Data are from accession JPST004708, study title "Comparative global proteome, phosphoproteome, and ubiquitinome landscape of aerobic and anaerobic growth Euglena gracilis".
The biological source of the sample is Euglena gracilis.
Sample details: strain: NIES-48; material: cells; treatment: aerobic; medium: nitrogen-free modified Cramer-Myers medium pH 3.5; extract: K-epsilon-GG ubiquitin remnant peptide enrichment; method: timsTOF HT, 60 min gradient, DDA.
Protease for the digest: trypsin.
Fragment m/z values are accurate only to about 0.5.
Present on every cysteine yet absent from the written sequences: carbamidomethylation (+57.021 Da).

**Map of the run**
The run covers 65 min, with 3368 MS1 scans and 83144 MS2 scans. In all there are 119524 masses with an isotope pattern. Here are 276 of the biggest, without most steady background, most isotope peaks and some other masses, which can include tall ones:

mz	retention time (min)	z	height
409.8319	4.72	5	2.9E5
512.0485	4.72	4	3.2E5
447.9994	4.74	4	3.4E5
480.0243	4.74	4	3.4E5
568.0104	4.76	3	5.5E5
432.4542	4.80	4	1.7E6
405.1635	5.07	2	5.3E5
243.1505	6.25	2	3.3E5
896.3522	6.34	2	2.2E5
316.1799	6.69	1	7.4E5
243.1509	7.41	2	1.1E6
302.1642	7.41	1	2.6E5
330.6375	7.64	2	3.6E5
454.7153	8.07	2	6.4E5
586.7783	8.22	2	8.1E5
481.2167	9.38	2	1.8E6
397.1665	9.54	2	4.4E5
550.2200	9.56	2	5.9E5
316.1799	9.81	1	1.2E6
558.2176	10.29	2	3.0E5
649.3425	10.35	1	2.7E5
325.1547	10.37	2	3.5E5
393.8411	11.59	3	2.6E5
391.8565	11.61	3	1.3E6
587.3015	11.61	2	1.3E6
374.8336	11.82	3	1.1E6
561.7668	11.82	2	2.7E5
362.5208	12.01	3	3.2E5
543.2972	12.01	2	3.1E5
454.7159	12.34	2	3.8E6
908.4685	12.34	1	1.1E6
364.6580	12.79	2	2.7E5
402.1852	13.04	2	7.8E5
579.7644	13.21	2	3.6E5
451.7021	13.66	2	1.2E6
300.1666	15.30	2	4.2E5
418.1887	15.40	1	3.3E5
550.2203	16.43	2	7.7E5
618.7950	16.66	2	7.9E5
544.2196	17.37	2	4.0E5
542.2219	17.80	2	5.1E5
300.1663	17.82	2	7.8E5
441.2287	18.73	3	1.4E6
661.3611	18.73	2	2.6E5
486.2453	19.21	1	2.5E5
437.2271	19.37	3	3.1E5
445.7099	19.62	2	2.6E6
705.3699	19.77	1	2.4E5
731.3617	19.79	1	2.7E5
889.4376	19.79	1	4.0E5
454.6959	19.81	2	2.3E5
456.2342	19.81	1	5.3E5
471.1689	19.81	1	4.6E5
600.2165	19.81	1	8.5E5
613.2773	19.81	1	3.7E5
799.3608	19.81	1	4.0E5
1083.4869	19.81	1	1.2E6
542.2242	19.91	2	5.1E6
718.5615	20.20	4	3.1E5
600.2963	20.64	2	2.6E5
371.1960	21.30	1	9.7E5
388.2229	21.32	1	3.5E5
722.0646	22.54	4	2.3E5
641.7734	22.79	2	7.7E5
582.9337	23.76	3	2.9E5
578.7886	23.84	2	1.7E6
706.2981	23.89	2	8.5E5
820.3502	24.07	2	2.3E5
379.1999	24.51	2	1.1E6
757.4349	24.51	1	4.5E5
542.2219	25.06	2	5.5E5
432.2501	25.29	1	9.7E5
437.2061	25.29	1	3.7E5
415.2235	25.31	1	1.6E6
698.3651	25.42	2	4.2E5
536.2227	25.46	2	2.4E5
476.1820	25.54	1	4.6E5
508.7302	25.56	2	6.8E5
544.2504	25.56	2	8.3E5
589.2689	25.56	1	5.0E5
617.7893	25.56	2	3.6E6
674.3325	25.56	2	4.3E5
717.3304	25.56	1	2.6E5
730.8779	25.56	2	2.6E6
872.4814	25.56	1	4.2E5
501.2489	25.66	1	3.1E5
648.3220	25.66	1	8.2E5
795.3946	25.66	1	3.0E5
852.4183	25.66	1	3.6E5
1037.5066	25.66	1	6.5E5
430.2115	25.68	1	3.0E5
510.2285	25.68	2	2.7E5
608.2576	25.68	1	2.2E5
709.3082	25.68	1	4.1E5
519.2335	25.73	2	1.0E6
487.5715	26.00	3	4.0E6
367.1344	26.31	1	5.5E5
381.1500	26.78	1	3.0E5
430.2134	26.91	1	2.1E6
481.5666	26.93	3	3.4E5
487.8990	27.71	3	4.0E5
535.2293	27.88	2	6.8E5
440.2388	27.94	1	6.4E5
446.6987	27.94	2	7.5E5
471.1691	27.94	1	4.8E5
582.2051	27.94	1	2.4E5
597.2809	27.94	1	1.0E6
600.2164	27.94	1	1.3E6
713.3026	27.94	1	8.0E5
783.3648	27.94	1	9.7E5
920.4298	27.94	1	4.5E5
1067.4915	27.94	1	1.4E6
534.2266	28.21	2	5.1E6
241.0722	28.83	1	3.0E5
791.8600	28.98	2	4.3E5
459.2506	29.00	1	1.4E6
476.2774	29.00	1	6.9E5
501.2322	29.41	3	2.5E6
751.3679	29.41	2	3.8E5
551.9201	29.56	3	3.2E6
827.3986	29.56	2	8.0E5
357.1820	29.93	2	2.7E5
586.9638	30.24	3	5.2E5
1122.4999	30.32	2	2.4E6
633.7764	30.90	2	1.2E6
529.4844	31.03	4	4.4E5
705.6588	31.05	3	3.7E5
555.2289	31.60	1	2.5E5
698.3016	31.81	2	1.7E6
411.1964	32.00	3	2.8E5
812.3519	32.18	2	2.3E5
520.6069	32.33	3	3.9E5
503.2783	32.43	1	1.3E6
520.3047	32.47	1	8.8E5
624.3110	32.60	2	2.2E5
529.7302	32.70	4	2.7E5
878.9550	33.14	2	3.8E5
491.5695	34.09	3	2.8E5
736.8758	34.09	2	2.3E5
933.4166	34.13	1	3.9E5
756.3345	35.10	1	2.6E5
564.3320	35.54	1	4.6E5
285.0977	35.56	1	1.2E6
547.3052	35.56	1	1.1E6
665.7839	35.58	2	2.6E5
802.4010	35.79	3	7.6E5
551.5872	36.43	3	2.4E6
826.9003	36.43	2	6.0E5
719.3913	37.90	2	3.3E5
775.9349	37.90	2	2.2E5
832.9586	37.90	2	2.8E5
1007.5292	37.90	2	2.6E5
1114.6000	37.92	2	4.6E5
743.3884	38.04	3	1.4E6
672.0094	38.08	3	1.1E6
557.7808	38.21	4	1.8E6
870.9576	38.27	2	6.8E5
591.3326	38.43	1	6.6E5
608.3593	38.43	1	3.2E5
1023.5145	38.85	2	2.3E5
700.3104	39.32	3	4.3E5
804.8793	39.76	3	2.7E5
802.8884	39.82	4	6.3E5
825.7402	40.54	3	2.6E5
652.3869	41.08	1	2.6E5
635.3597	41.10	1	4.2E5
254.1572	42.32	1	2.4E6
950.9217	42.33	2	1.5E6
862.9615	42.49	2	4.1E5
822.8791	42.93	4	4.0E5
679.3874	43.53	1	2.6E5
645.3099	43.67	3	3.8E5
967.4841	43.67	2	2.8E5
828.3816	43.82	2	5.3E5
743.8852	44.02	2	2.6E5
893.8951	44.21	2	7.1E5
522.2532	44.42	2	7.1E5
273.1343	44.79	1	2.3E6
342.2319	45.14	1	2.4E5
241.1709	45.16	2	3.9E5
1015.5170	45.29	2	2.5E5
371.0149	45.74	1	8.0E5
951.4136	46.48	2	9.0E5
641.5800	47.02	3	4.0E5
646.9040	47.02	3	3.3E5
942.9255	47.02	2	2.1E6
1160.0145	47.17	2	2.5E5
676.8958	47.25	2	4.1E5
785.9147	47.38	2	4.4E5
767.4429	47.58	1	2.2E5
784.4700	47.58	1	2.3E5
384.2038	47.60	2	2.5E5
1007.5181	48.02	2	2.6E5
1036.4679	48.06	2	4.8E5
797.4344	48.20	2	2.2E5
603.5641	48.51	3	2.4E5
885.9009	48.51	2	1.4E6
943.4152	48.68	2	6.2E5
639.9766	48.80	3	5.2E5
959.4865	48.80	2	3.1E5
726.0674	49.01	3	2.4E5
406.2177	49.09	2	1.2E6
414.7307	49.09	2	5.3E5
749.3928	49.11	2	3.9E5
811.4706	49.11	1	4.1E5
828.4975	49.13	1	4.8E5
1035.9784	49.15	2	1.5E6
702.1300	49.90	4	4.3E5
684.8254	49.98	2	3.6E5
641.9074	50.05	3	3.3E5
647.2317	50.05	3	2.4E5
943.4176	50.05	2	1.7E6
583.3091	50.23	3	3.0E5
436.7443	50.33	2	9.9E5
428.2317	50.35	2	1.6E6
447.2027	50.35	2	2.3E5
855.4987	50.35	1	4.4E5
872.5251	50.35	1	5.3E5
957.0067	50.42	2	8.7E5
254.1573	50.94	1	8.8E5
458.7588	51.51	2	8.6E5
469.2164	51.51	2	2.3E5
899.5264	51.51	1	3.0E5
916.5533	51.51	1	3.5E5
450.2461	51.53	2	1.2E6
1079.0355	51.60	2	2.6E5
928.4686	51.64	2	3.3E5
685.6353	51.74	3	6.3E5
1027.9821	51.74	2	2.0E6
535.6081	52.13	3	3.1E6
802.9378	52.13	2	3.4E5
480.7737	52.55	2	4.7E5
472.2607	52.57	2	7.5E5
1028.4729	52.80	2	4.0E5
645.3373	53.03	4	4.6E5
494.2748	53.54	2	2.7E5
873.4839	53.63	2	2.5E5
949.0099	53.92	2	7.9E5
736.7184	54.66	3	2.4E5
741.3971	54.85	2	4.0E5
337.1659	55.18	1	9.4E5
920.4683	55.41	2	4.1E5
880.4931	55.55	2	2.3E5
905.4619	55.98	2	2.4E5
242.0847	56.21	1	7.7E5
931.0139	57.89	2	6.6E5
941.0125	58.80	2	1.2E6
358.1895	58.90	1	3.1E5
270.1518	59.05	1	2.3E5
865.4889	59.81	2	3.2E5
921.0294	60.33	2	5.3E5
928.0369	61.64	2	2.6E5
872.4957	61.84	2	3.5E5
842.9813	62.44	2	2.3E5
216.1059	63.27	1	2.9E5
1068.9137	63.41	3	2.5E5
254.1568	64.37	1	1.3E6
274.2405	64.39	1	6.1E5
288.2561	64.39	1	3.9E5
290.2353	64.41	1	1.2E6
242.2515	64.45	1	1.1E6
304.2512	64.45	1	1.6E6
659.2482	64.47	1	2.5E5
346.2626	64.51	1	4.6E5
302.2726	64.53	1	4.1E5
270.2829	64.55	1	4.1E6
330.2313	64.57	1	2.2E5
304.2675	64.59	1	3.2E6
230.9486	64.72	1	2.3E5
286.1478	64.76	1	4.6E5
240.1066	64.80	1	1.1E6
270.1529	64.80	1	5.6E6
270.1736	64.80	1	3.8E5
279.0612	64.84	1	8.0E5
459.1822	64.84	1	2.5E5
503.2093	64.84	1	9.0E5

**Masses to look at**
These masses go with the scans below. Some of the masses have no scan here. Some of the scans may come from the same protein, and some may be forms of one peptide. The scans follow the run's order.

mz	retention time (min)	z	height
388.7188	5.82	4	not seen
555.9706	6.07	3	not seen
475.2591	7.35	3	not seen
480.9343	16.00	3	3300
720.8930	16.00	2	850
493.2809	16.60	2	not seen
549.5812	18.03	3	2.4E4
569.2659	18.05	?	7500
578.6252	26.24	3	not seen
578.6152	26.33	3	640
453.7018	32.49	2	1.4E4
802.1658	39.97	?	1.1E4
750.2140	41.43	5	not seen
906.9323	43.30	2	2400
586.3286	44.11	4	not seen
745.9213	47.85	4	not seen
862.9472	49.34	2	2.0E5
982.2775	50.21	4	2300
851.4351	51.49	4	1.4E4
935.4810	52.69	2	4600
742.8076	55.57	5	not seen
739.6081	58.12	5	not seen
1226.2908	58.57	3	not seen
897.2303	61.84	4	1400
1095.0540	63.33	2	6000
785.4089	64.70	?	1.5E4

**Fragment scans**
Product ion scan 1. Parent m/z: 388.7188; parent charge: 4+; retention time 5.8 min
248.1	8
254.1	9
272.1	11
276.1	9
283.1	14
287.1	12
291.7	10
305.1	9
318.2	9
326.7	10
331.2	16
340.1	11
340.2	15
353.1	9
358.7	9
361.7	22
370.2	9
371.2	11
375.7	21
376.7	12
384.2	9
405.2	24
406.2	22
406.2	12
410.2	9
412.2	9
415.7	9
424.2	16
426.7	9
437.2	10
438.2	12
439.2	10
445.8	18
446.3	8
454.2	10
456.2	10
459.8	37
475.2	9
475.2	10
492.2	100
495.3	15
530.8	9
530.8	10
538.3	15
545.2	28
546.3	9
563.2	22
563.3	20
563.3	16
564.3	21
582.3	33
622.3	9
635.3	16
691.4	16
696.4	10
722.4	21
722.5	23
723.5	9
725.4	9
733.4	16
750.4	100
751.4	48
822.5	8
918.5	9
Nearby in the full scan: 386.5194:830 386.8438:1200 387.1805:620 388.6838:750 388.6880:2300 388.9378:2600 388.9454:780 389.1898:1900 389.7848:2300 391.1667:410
Identified fragments:
287.1  y2-NH3
291.7  b5++
340.2  b6++
353.1  y7++
375.7  b7++
384.2  b3
405.2  y3
424.2  b8++
437.2  y9++
459.8  b9++
475.2  y4-NH3 or y14+++
492.2  y4
495.3  b10++
530.8  b11++
545.2  y5-H2O
546.3  y5-H2O iso1
563.2  y5
582.3  b5
750.4  b7
751.4  b7 iso1
918.5  b9
Sequence: KVRPTPAPAAASTER
ID confidence: 0.99
Protein: Chloroplast light-harvesting complex I protein (Lhca9, A8HPE0, Euglena gracilis)

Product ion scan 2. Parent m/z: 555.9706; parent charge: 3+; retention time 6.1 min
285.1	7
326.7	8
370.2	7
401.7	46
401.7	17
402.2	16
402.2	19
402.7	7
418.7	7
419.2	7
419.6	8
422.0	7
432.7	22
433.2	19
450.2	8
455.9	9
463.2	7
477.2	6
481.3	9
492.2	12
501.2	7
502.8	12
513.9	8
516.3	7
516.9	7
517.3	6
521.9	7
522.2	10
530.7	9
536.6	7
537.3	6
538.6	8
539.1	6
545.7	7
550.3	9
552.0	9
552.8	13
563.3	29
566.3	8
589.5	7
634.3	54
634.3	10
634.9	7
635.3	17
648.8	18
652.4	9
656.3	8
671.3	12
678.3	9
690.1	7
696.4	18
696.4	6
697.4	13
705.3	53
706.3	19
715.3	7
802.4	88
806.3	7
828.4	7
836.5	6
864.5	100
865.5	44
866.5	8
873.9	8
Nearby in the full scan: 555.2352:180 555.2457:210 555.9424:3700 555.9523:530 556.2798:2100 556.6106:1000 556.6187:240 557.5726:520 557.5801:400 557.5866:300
Compared with scan 1, this peptide measures about 114.04 Da heavier. Recurring here: that scan's y4 and y5. Shifted by that mass, divided by the ion's charge: that scan's b5 to 696.4, b7 to 864.5, b7++ to 432.7, b9++ to 516.9, b10++ to 552.8.
Identified fragments:
401.7  y8++
432.7  b7++
481.3  b8++ or b3-NH3
492.2  y4
516.9  b9++
550.3  precursor-H2O+++
552.8  b10++
563.3  y5
634.3  y6
678.3  b5-H2O
696.4  b5
705.3  y7
706.3  y7 iso1
802.4  y8
864.5  b7
865.5  b7 iso1
Sequence: K[GG]VRPTPAPAAASTER
ID confidence: 0.99
Protein: Chloroplast light-harvesting complex I protein (Lhca9, A8HPE0, Euglena gracilis)

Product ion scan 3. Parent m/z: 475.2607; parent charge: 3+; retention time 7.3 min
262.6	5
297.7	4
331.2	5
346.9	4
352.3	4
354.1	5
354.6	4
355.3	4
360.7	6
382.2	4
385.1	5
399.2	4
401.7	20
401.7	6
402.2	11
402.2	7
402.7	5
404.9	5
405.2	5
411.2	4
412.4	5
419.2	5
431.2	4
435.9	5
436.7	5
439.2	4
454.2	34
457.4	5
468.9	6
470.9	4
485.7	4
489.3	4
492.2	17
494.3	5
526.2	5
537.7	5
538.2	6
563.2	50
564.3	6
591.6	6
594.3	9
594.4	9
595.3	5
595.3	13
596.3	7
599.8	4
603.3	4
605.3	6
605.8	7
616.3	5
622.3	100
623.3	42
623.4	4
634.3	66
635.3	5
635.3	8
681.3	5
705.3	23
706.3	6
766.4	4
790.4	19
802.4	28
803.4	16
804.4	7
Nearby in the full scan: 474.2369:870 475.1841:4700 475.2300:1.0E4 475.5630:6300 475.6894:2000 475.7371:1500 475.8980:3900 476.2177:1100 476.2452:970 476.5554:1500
Relative to scan 1, the neutral mass is about 128.09 Da lighter. The peaks in common include that scan's y3, y4 and y5. Shifted by that mass: scan 1's b5 to 454.2 (b4 here), b7 to 622.3 (b6 here), b9 to 790.4 (b8 here).
Identified fragments:
401.7  y8++
405.2  y3
454.2  b4
485.7  y10++
492.2  y4
563.2  y5
564.3  y5 iso1
594.3  a6
605.3  b6-NH3
622.3  b6
623.3  b6 iso1
634.3  y6
635.3  y6 iso1
705.3  y7
706.3  y7 iso1
790.4  b8
802.4  y8
803.4  y8 iso1
Sequence: VRPTPAPAAASTER
ID confidence: 0.99
Protein: Chloroplast light-harvesting complex I protein (Lhca9, A8HPE0, Euglena gracilis)

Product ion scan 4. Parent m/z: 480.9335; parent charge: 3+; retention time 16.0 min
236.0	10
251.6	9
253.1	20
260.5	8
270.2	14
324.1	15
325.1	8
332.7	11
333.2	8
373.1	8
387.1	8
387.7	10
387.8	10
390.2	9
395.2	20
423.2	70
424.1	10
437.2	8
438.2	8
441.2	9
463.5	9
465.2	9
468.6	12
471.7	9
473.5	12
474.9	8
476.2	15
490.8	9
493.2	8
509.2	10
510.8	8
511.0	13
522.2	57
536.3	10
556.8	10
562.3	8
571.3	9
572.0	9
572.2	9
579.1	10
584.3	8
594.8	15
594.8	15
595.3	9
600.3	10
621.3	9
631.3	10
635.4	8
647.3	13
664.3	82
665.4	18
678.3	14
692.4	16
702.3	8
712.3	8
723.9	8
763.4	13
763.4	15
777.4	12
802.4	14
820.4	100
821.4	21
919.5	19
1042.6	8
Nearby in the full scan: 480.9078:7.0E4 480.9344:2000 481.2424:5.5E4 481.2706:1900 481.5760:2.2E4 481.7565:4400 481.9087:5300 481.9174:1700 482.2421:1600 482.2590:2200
Identified fragments:
253.1  b2
324.1  b3
332.7  y5++
395.2  a4
423.2  b4
424.1  b4 iso1
522.2  b5
594.8  y11++
621.3  b6
647.3  y5-NH3
664.3  y5
665.4  y5 iso1
678.3  b7
763.4  y6
777.4  b8
820.4  y7
821.4  y7 iso1
919.5  y8
Sequence: DHAVVVGVYRPTK
ID confidence: 0.99
Protein: rRNA 2'-O-methyltransferase fibrillarin (Nop1p, Q9ZSE3, Euglena gracilis)

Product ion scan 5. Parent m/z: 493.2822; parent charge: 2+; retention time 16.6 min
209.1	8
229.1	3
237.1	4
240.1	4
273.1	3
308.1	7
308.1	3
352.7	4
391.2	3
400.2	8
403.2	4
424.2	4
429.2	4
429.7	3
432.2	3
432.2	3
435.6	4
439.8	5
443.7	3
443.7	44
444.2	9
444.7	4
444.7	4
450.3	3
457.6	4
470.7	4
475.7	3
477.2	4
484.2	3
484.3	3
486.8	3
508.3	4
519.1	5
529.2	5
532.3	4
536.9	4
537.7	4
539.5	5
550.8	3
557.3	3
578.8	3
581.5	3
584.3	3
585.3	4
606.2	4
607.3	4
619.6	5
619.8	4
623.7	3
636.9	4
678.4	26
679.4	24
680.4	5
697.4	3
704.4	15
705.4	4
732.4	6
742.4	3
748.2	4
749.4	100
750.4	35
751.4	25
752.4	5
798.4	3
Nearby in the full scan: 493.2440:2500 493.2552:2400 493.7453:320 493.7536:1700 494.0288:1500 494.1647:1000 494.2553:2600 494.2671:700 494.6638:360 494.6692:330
Identified fragments:
209.1  a2
237.1  b2
308.1  b3
443.7  y8++
508.3  y4
607.3  b6-H2O
678.4  y6
749.4  y7
750.4  y7 iso1
Sequence: VHAGIFVSR
ID confidence: 0.90
Protein: rRNA 2'-O-methyltransferase fibrillarin (Nop1p, Q9ZSE3, Euglena gracilis)

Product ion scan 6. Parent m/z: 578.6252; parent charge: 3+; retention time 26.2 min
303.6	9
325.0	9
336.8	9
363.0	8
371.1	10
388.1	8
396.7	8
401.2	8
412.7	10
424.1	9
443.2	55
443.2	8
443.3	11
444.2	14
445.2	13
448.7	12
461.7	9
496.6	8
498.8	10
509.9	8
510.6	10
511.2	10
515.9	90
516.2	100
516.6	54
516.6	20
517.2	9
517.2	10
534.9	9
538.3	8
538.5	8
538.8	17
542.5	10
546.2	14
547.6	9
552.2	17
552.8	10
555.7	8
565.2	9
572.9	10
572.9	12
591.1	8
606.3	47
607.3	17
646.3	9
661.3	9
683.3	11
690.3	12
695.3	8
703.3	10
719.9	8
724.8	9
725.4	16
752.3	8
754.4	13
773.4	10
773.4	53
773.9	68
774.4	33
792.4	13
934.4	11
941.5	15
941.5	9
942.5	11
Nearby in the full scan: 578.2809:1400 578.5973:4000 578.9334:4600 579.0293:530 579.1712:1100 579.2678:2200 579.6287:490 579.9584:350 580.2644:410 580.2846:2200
Identified fragments:
443.2  y4
516.2  y14+++
572.9  precursor-H2O+++
606.3  y5
607.3  y5 iso1
646.3  b12++ or y11++
724.8  y13++
773.9  y14++
792.4  y6
934.4  y8
Sequence: STPASDKLAAWYGPNR
ID confidence: 0.90
Protein: Chloroplast light-harvesting complex II protein Lhcbm6 (A4QPI3, Euglena gracilis)

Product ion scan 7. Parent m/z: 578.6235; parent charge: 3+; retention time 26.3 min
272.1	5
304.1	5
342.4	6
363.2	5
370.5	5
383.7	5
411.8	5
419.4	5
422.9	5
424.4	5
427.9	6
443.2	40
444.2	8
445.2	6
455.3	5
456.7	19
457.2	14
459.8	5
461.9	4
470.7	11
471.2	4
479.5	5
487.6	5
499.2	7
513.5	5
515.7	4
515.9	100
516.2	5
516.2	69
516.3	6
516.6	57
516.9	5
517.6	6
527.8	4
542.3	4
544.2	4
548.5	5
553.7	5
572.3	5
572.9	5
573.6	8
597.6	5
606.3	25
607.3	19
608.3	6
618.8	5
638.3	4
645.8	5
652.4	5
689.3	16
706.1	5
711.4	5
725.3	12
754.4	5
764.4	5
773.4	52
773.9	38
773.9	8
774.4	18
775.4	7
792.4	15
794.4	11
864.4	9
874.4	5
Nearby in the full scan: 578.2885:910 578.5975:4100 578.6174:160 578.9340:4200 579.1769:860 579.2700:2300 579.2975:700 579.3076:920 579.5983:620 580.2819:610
Same precursor as scan 6 and at about the same time. Shared peaks include that scan's y4, y5, y6, y14++ and y14+++.
Identified fragments:
443.2  y4
516.2  y14+++
606.3  y5
689.3  y12++
725.3  y13++
773.4  y14++
792.4  y6
Sequence: STPASDKLAAWYGPNR
ID confidence: 0.90
Protein: Chloroplast light-harvesting complex II protein Lhcbm6 (A4QPI3, Euglena gracilis)

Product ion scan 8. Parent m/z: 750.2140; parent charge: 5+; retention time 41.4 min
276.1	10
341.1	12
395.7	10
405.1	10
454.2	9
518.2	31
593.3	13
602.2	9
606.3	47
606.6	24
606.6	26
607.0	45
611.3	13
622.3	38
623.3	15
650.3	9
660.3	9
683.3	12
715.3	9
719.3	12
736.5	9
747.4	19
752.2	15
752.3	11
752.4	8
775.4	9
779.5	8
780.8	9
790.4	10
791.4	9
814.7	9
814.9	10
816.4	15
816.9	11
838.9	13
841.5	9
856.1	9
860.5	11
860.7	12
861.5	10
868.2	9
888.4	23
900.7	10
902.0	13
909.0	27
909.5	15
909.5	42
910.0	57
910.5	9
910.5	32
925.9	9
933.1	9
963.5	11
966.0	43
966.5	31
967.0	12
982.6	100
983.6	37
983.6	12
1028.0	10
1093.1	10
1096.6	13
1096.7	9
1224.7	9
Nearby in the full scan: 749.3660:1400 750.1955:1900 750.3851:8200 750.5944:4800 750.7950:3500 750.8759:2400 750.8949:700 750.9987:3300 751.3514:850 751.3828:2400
Against scan 3, the neutral mass is about 2323.27 Da heavier. Recurring here: that scan's b4, b6 and b8.
Identified fragments:
276.1  b5++
395.7  b8++
454.2  b4
606.3  y17+++
607.0  b17+++
622.3  b6
623.3  b6 iso1
660.3  y6
719.3  b7
790.4  b8
816.4  b16++
888.4  y8
909.0  y17++
910.0  b17++
966.5  b18++
Sequence: VRPTPAPAAASTERLLWIPGVKAPEHLNNTLVGDR
ID confidence: 0.90
Protein: Chloroplast light-harvesting complex I protein (Lhca9, A8HPE0, Euglena gracilis)

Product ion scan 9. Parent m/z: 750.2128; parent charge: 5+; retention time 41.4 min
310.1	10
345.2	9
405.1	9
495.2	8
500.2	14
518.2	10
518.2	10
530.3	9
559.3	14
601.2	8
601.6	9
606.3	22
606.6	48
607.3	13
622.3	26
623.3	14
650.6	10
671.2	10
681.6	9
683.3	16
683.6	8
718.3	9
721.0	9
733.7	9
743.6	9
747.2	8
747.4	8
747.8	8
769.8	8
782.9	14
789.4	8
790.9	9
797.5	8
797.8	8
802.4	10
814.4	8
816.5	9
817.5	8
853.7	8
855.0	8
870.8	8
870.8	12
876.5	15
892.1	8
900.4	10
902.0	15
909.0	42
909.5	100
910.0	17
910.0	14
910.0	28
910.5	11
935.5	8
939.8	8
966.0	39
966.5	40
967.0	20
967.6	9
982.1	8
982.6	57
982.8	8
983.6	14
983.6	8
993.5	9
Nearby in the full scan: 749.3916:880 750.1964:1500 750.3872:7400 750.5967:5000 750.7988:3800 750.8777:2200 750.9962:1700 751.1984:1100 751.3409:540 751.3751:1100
Same precursor as scan 8 and at about the same time. Shared peaks include scan 8's b6, b16++, b18++ and y17++.
Identified fragments:
559.3  y5
606.6  y17+++ or b17+++
622.3  b6
623.3  b6 iso1
816.5  b16++
909.0  y17++
966.5  b18++
Sequence: VRPTPAPAAASTERLLWIPGVKAPEHLNNTLVGDR
ID confidence: 0.90
Protein: Chloroplast light-harvesting complex I protein (Lhca9, A8HPE0, Euglena gracilis)

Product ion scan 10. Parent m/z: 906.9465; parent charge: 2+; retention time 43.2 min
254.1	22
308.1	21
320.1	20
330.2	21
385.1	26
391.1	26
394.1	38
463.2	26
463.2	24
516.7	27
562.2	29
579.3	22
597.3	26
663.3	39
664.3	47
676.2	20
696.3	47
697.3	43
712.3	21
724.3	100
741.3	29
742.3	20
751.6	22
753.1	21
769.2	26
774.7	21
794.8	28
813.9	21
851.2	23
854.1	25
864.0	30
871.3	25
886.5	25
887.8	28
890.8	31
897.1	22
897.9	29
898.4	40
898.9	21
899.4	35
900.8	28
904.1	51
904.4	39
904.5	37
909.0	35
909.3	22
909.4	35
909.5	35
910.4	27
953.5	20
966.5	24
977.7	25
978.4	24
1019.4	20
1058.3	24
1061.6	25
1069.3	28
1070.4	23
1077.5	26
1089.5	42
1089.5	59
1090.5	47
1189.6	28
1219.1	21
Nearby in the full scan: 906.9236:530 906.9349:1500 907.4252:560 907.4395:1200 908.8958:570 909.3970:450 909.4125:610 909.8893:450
Identified fragments:
391.1  b3
463.2  y3
516.7  y9++
562.2  y4
597.3  a5
663.3  y5
696.3  a6
724.3  b6
813.9  y15++
897.9  precursor-H2O++
904.4  y8
909.4  b8
966.5  b9
1019.4  b10-H2O
1089.5  y10
1090.5  y10 iso1
Sequence: WFGYAVGQGALTVQCR
ID confidence: 0.99
Protein: hydroxymethylbilane synthase (F5BT18, Euglena gracilis)

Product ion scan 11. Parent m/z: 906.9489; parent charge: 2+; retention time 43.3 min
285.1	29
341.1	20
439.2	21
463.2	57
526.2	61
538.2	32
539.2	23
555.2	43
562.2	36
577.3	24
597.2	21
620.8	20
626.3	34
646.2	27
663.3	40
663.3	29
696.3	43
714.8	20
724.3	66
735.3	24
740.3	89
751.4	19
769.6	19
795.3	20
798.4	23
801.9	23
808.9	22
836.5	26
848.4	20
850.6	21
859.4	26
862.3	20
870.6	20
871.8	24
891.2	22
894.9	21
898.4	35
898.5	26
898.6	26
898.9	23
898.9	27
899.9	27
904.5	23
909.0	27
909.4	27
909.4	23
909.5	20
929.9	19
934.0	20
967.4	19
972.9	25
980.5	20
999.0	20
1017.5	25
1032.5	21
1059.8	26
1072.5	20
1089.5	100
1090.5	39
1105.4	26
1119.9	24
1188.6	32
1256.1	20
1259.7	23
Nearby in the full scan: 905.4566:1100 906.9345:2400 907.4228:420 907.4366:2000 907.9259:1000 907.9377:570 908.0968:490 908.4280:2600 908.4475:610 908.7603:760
Same precursor as scan 10 and at about the same time. Shared peaks include that scan's b6, b8, y3, y4, y5, y8 and y10.
Identified fragments:
463.2  y3
526.2  a4
562.2  y4
597.2  a5
663.3  y5
696.3  a6
724.3  b6
740.3  y14++
904.5  y8
909.4  b8
1032.5  y9
1072.5  y10-NH3
1089.5  y10
1090.5  y10 iso1
1188.6  y11
1259.7  y12
Sequence: WFGYAVGQGALTVQCR
ID confidence: 0.99
Protein: hydroxymethylbilane synthase (F5BT18, Euglena gracilis)

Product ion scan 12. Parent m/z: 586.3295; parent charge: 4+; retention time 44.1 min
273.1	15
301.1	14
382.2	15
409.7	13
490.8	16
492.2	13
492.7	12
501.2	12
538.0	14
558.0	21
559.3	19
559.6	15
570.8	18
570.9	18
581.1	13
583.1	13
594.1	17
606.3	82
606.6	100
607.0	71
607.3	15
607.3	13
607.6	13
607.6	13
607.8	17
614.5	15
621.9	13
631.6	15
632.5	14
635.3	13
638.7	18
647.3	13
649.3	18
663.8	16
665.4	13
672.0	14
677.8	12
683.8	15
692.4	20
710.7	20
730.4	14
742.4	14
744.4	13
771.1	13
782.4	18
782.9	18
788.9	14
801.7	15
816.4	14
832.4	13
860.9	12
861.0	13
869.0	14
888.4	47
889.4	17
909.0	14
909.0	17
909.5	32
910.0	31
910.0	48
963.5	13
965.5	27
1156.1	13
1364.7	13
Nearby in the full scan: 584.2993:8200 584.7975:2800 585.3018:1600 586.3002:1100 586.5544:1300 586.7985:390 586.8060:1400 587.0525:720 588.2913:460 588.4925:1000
Identified fragments:
273.1  y2-NH3
501.2  y9++
559.3  y5
606.6  y17+++
782.4  y14++
832.4  y15++
861.0  y16++
888.4  y8
889.4  y8 iso1
909.5  y17++
965.5  y18++
1364.7  y12
Sequence: LLWIPGVKAPEHLNNTLVGDR
ID confidence: 0.99
Protein: Chloroplast light-harvesting complex I protein (Lhca9, A8HPE0, Euglena gracilis)

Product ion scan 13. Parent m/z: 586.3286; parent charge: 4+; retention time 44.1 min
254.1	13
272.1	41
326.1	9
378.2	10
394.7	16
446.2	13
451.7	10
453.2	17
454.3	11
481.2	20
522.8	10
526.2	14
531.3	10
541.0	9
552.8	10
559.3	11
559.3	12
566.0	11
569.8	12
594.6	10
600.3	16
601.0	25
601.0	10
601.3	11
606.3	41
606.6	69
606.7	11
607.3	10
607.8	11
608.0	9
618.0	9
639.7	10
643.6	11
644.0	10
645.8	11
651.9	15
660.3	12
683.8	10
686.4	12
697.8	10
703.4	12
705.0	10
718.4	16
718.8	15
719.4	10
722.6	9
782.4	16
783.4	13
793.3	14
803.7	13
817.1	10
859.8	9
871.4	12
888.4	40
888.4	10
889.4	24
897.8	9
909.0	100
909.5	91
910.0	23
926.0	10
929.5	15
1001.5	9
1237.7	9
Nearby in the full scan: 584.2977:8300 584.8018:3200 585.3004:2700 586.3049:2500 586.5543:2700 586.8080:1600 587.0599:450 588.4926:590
The same precursor as scan 12 and at about the same time. The peaks in common include scan 12's y5, y8, y14++ and y17+++.
Identified fragments:
272.1  y2-H2O
446.2  y4
526.2  b4
559.3  y5
569.8  y10++
606.6  y17+++
660.3  y6
718.4  y13++
782.4  y14++
871.4  y8-NH3
888.4  y8
909.0  y17++
1001.5  y9
Sequence: LLWIPGVKAPEHLNNTLVGDR
ID confidence: 0.99
Protein: Chloroplast light-harvesting complex I protein (Lhca9, A8HPE0, Euglena gracilis)

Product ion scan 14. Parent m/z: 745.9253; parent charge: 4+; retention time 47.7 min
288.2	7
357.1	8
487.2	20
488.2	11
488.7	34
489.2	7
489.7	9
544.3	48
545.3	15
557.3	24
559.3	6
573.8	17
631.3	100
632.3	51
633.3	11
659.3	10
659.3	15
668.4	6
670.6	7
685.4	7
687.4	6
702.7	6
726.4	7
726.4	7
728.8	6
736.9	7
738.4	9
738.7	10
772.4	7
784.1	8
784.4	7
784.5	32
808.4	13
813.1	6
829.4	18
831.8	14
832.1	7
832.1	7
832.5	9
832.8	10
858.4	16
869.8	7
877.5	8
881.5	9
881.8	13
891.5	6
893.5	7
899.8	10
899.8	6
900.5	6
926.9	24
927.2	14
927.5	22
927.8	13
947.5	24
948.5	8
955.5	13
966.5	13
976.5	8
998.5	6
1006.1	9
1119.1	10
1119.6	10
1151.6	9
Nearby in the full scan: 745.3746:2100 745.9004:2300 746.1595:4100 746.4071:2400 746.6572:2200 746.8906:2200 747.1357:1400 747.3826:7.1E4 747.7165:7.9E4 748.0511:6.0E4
Identified fragments:
357.1  b4-H2O
487.2  y5
544.3  y6
545.3  y6 iso1
559.3  b6
631.3  y7
632.3  y7 iso1
726.4  y8-H2O
728.8  y14++
784.5  b22+++
808.4  y23+++
858.4  y9
877.5  y17++
891.5  b17++
926.9  y27+++
998.5  y19++
1006.1  b19++
1119.6  b21++
Sequence: TTTAIAVKKAIEQGLQKVEINISGPGTGR
ID confidence: 0.99
Protein: Small ribosomal subunit protein uS11c (rps11, P27419, Euglena gracilis)

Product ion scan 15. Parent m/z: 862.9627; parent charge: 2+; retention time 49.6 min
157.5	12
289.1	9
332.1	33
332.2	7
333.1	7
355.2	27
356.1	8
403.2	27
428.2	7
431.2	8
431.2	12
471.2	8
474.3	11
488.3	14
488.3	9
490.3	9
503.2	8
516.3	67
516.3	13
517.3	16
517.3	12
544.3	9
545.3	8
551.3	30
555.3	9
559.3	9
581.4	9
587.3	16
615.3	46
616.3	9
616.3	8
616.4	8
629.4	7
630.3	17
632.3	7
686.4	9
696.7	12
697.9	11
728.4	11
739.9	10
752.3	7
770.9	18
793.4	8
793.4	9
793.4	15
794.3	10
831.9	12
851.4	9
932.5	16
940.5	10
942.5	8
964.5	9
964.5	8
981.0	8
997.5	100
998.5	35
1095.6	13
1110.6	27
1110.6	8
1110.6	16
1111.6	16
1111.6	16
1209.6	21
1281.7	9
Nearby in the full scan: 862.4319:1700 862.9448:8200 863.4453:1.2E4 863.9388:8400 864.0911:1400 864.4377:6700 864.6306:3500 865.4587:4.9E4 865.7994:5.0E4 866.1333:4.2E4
Identified fragments:
332.1  b3
355.2  y3
356.1  y3 iso1
428.2  b4-NH3
471.2  y7++
488.3  a5
516.3  b5
587.3  a6
615.3  b6
616.3  b6 iso1
630.3  y5
728.4  b7
770.9  y13++
793.4  y6
794.3  y6 iso1
932.5  b9
940.5  y7
997.5  y8
998.5  y8 iso1
1095.6  b10
1110.6  y9
1209.6  y10
Sequence: LAM[Oxidation]IAVLGFYFQHAK
ID confidence: 0.99
Protein: Chloroplast light-harvesting complex I protein (Lhca9, A8HPE0, Euglena gracilis)

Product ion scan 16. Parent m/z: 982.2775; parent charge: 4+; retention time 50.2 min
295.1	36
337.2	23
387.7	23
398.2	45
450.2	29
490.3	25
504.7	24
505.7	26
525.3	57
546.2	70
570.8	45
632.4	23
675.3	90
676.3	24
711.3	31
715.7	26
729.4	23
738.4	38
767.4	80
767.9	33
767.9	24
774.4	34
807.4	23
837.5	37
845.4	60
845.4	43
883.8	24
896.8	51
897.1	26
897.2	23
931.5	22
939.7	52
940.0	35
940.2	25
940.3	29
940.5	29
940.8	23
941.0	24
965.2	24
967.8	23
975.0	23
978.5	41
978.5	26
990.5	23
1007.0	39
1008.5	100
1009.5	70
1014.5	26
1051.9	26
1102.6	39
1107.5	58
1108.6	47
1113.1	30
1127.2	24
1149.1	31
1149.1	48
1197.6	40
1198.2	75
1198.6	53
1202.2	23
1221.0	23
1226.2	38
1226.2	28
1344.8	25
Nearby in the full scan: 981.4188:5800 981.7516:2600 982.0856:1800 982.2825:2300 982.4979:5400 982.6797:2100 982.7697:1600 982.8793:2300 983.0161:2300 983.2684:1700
Identified fragments:
387.7  y6++
450.2  b9++
504.7  y8++
546.2  y4
570.8  b12++
675.3  y5
676.3  y5 iso1
729.4  b16++ or y13-H2O++
738.4  y13++
774.4  y6
845.4  y7
941.0  b20++
990.5  b21++ or y8-H2O
1008.5  y8
1009.5  y8 iso1
1014.5  y19-H2O++
1051.9  b33+++
1107.5  y9
1108.6  y9 iso1
1198.2  b25++
1226.2  b26++
1344.8  b29-H2O++
Sequence: VAPGAKVLYLGAASGTTVSHVSDIVGPTGIVYAVEFSHR
ID confidence: 0.90
Protein: rRNA 2'-O-methyltransferase fibrillarin (Nop1p, Q9ZSE3, Euglena gracilis)

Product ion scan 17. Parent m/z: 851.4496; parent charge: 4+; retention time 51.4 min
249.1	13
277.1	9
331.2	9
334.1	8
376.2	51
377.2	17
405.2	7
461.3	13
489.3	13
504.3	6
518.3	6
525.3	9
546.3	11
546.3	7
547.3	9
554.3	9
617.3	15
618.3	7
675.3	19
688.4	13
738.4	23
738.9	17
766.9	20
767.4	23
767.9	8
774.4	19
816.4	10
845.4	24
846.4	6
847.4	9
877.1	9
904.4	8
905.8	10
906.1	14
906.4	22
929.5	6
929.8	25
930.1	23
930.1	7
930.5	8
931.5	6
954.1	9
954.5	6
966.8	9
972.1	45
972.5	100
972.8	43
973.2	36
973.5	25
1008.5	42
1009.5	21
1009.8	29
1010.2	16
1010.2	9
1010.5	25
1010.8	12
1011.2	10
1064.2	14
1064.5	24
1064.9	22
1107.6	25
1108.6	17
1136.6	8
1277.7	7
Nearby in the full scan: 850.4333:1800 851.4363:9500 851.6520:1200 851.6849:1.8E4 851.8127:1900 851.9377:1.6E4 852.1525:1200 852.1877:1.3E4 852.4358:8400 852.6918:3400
Against scan 16, the neutral mass is about 523.31 Da lighter. Recurring here: scan 16's y4, y5, y6, y7, y8, y9 and y13++.
Identified fragments:
376.2  b3
377.2  b3 iso1
461.3  a4
489.3  b4
546.3  y4
554.3  y9++
617.3  b6
618.3  b6 iso1
675.3  y5
688.4  b7
738.4  y13++
766.9  y14++
774.4  y6
816.4  y15++
845.4  y7
846.4  y7 iso1
906.1  y26+++
929.5  y27+++
930.5  y17++
972.5  y29+++
1008.5  y8
1009.5  y8 iso1
1009.8  y30+++
1064.5  y31+++
1107.6  y9
1108.6  y9 iso1
1277.7  y11
Sequence: VLYLGAASGTTVSHVSDIVGPTGIVYAVEFSHR
ID confidence: 0.99
Protein: rRNA 2'-O-methyltransferase fibrillarin (Nop1p, Q9ZSE3, Euglena gracilis)

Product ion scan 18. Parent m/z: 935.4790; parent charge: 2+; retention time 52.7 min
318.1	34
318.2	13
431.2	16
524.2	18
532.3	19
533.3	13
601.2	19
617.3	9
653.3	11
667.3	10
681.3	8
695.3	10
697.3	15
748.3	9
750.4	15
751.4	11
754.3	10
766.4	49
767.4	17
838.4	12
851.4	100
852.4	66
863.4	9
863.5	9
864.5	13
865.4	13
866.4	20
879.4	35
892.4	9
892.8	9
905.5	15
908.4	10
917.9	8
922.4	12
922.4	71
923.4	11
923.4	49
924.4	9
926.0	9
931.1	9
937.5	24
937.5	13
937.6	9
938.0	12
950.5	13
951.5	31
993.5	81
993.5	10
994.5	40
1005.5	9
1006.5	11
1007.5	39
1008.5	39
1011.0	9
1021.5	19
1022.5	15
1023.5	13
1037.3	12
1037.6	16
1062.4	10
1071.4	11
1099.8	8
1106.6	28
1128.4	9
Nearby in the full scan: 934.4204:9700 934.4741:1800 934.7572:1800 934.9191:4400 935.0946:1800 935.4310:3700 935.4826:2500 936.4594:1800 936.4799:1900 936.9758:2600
Identified fragments: -
Sequence: unknown

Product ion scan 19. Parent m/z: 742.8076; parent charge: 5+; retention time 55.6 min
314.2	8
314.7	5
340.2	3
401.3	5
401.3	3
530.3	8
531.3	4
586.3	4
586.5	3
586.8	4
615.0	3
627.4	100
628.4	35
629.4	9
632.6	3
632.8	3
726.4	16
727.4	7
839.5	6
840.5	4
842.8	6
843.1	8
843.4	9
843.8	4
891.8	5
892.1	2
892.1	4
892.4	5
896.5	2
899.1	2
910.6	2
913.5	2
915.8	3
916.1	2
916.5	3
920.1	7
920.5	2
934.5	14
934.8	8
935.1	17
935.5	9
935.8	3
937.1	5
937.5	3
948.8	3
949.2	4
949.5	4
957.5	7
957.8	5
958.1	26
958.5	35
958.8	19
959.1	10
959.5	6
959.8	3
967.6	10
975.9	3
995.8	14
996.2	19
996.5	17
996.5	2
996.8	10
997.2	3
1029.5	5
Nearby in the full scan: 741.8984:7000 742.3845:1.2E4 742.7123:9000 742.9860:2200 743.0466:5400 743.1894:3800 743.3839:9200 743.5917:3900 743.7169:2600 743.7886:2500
Identified fragments:
314.2  y5++
401.3  y3
530.3  y4
531.3  y4 iso1
627.4  y5
628.4  y5 iso1
726.4  y6
727.4  y6 iso1
839.5  y7
910.6  y8
934.5  b25+++
957.5  y18++
967.6  y9
995.8  b27+++
996.5  b17-H2O++
Sequence: NPNALERFRVSEVFHGRLAM[Oxidation]LAFAGALVPELLR
ID confidence: 0.90
Protein: Chloroplast light-harvesting complex I protein (Lhca9, A8HPE0, Euglena gracilis)

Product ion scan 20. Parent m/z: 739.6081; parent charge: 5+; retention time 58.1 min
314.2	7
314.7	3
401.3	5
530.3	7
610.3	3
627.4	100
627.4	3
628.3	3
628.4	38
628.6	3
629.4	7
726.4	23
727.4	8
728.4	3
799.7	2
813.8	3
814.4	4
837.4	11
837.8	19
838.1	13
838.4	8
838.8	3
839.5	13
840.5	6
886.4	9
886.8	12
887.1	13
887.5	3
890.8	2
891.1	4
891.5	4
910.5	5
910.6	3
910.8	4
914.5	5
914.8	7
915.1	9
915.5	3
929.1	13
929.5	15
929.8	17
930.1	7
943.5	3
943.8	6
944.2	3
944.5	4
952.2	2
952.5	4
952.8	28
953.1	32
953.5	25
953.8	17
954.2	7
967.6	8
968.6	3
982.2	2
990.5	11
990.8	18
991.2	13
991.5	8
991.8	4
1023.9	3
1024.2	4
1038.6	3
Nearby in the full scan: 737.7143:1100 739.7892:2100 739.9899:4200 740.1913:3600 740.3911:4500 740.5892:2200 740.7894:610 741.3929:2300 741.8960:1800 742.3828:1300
Compared with scan 19, this peptide measures about 16.00 Da lighter. The peaks in common include that scan's y3, y4, y5, y6, y7, y8 and y9. Moved by the same mass, divided by the ion's charge: scan 19's b25+++ to 929.1, b27+++ to 990.5.
Identified fragments:
401.3  y3
530.3  y4
627.4  y5
726.4  y6
727.4  y6 iso1
837.4  b22+++
839.5  y7
840.5  y7 iso1
886.4  b23+++
910.5  y8
929.1  b25+++
952.8  b26+++
967.6  y9
968.6  y9 iso1
990.5  b27+++
1038.6  y10
Sequence: NPNALERFRVSEVFHGRLAMLAFAGALVPELLR
ID confidence: 0.90
Protein: Chloroplast light-harvesting complex I protein (Lhca9, A8HPE0, Euglena gracilis)

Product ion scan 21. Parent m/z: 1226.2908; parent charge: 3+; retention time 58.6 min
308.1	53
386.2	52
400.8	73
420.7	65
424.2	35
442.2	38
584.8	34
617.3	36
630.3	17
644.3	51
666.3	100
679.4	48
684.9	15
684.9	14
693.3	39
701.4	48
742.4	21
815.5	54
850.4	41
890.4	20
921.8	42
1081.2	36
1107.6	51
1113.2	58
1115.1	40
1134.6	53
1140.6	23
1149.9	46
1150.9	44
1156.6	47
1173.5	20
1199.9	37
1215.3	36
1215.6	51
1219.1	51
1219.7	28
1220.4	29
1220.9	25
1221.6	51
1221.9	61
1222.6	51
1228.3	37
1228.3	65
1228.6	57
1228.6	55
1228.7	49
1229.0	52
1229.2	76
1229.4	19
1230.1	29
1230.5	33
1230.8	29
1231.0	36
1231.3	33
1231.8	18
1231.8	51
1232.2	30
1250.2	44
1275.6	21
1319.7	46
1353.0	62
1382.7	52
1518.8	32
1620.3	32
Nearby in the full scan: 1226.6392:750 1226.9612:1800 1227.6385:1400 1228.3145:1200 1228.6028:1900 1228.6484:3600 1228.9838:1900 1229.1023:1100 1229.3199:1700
Identified fragments: -
Sequence: not identified

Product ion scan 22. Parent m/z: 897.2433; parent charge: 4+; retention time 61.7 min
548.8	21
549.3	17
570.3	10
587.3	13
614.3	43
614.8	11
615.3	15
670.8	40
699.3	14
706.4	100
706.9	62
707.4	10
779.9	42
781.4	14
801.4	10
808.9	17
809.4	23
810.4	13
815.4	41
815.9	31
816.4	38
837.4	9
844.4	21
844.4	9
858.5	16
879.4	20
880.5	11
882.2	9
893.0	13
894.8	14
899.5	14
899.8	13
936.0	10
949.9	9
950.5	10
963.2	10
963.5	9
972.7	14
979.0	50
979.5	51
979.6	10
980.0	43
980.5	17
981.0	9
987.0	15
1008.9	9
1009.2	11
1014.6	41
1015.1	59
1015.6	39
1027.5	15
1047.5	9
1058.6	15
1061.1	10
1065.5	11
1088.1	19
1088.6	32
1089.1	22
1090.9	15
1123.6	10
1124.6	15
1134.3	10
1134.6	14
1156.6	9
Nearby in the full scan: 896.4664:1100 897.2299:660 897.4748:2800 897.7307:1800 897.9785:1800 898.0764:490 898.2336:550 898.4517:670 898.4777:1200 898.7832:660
Identified fragments:
548.8  b10++
614.3  b11++
670.8  b12++
699.3  b6
706.4  b13++
779.9  b14++
781.4  y6
815.4  b15++
879.4  b17++ or b25+++
893.0  precursor-H2O++++
936.0  b18++ or b27+++
950.5  y17++
979.5  y18++
1015.1  y19++
1088.6  y20++
1123.6  y21++
Sequence: VSEVFHGRLAMLAFAGALVPELLRGVAWYDAVK
ID confidence: 0.90
Protein: Chloroplast light-harvesting complex I protein (Lhca9, A8HPE0, Euglena gracilis)

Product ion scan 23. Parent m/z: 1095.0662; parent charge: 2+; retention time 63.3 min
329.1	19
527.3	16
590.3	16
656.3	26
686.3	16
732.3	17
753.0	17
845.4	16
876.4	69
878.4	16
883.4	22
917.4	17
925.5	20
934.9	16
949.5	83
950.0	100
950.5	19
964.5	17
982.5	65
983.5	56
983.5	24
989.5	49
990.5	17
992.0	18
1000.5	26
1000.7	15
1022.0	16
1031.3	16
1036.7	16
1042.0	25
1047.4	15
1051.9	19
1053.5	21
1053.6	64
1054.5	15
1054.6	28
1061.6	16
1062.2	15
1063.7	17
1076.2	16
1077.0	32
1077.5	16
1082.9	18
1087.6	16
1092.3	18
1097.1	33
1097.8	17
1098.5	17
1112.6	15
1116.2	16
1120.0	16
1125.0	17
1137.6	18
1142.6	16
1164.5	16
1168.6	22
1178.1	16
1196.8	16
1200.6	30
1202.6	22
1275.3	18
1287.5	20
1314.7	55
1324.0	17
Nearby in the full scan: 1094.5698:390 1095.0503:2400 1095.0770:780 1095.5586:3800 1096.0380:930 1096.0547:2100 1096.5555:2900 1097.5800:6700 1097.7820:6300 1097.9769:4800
Identified fragments:
527.3  b6
590.3  y6
656.3  b7
876.4  y9
883.4  b9
964.5  b10-H2O
982.5  b10
989.5  y10
990.5  y10 iso1
1053.6  b11
1054.5  b11 iso1
1200.6  b12
Sequence: TGASPIENLVAFINDGANITTA
ID confidence: 0.90
Protein: Chloroplast light-harvesting complex I protein (Lhca9, A8HPE0, Euglena gracilis)

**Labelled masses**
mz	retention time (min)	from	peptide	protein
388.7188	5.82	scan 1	KVRPTPAPAAASTER	Lhca9
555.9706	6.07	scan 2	K[GG]VRPTPAPAAASTER	Lhca9
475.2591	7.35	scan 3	VRPTPAPAAASTER	Lhca9
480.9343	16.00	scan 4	DHAVVVGVYRPTK	Nop1p
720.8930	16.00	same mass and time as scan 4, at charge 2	DHAVVVGVYRPTK	Nop1p
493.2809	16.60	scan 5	VHAGIFVSR	Nop1p
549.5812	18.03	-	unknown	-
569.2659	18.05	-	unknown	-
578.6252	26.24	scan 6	STPASDKLAAWYGPNR	Chloroplast light-harvesting complex II protein Lhcbm6 (A4QPI3)
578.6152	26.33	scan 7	STPASDKLAAWYGPNR	Chloroplast light-harvesting complex II protein Lhcbm6 (A4QPI3)
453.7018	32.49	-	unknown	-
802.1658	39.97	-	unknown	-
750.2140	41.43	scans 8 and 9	VRPTPAPAAASTERLLWIPGVKAPEHLNNTLVGDR	Lhca9
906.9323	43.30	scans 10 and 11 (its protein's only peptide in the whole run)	WFGYAVGQGALTVQCR	hydroxymethylbilane synthase (F5BT18) (rests on one peptide)
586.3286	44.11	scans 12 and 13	LLWIPGVKAPEHLNNTLVGDR	Lhca9
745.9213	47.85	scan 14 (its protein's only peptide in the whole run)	TTTAIAVKKAIEQGLQKVEINISGPGTGR	rps11 (rests on one peptide)
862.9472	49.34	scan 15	LAM[Oxidation]IAVLGFYFQHAK	Lhca9
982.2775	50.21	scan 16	VAPGAKVLYLGAASGTTVSHVSDIVGPTGIVYAVEFSHR	Nop1p
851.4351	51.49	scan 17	VLYLGAASGTTVSHVSDIVGPTGIVYAVEFSHR	Nop1p
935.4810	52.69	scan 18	unknown	-
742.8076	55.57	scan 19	NPNALERFRVSEVFHGRLAM[Oxidation]LAFAGALVPELLR	Lhca9
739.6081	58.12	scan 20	NPNALERFRVSEVFHGRLAMLAFAGALVPELLR	Lhca9
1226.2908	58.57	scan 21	unknown	-
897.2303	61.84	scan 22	VSEVFHGRLAMLAFAGALVPELLRGVAWYDAVK	Lhca9
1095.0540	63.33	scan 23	TGASPIENLVAFINDGANITTA	Lhca9
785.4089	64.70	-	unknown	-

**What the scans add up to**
- Scans 1, 2, 3, 8, 9, 12, 13, 15, 19, 20, 22 and 23: 8 peptides of Chloroplast light-harvesting complex I protein (Lhca9, A8HPE0, Euglena gracilis). These scans cover residues 116-152, 160-195, 214-246 and 406-438 of its 556 residues.
- Scans 4, 5, 16 and 17: 4 peptides of rRNA 2'-O-methyltransferase fibrillarin (Nop1p, Q9ZSE3, Euglena gracilis). These scans cover residues 47-55, 118-156 and 266-278 of its 281 residues.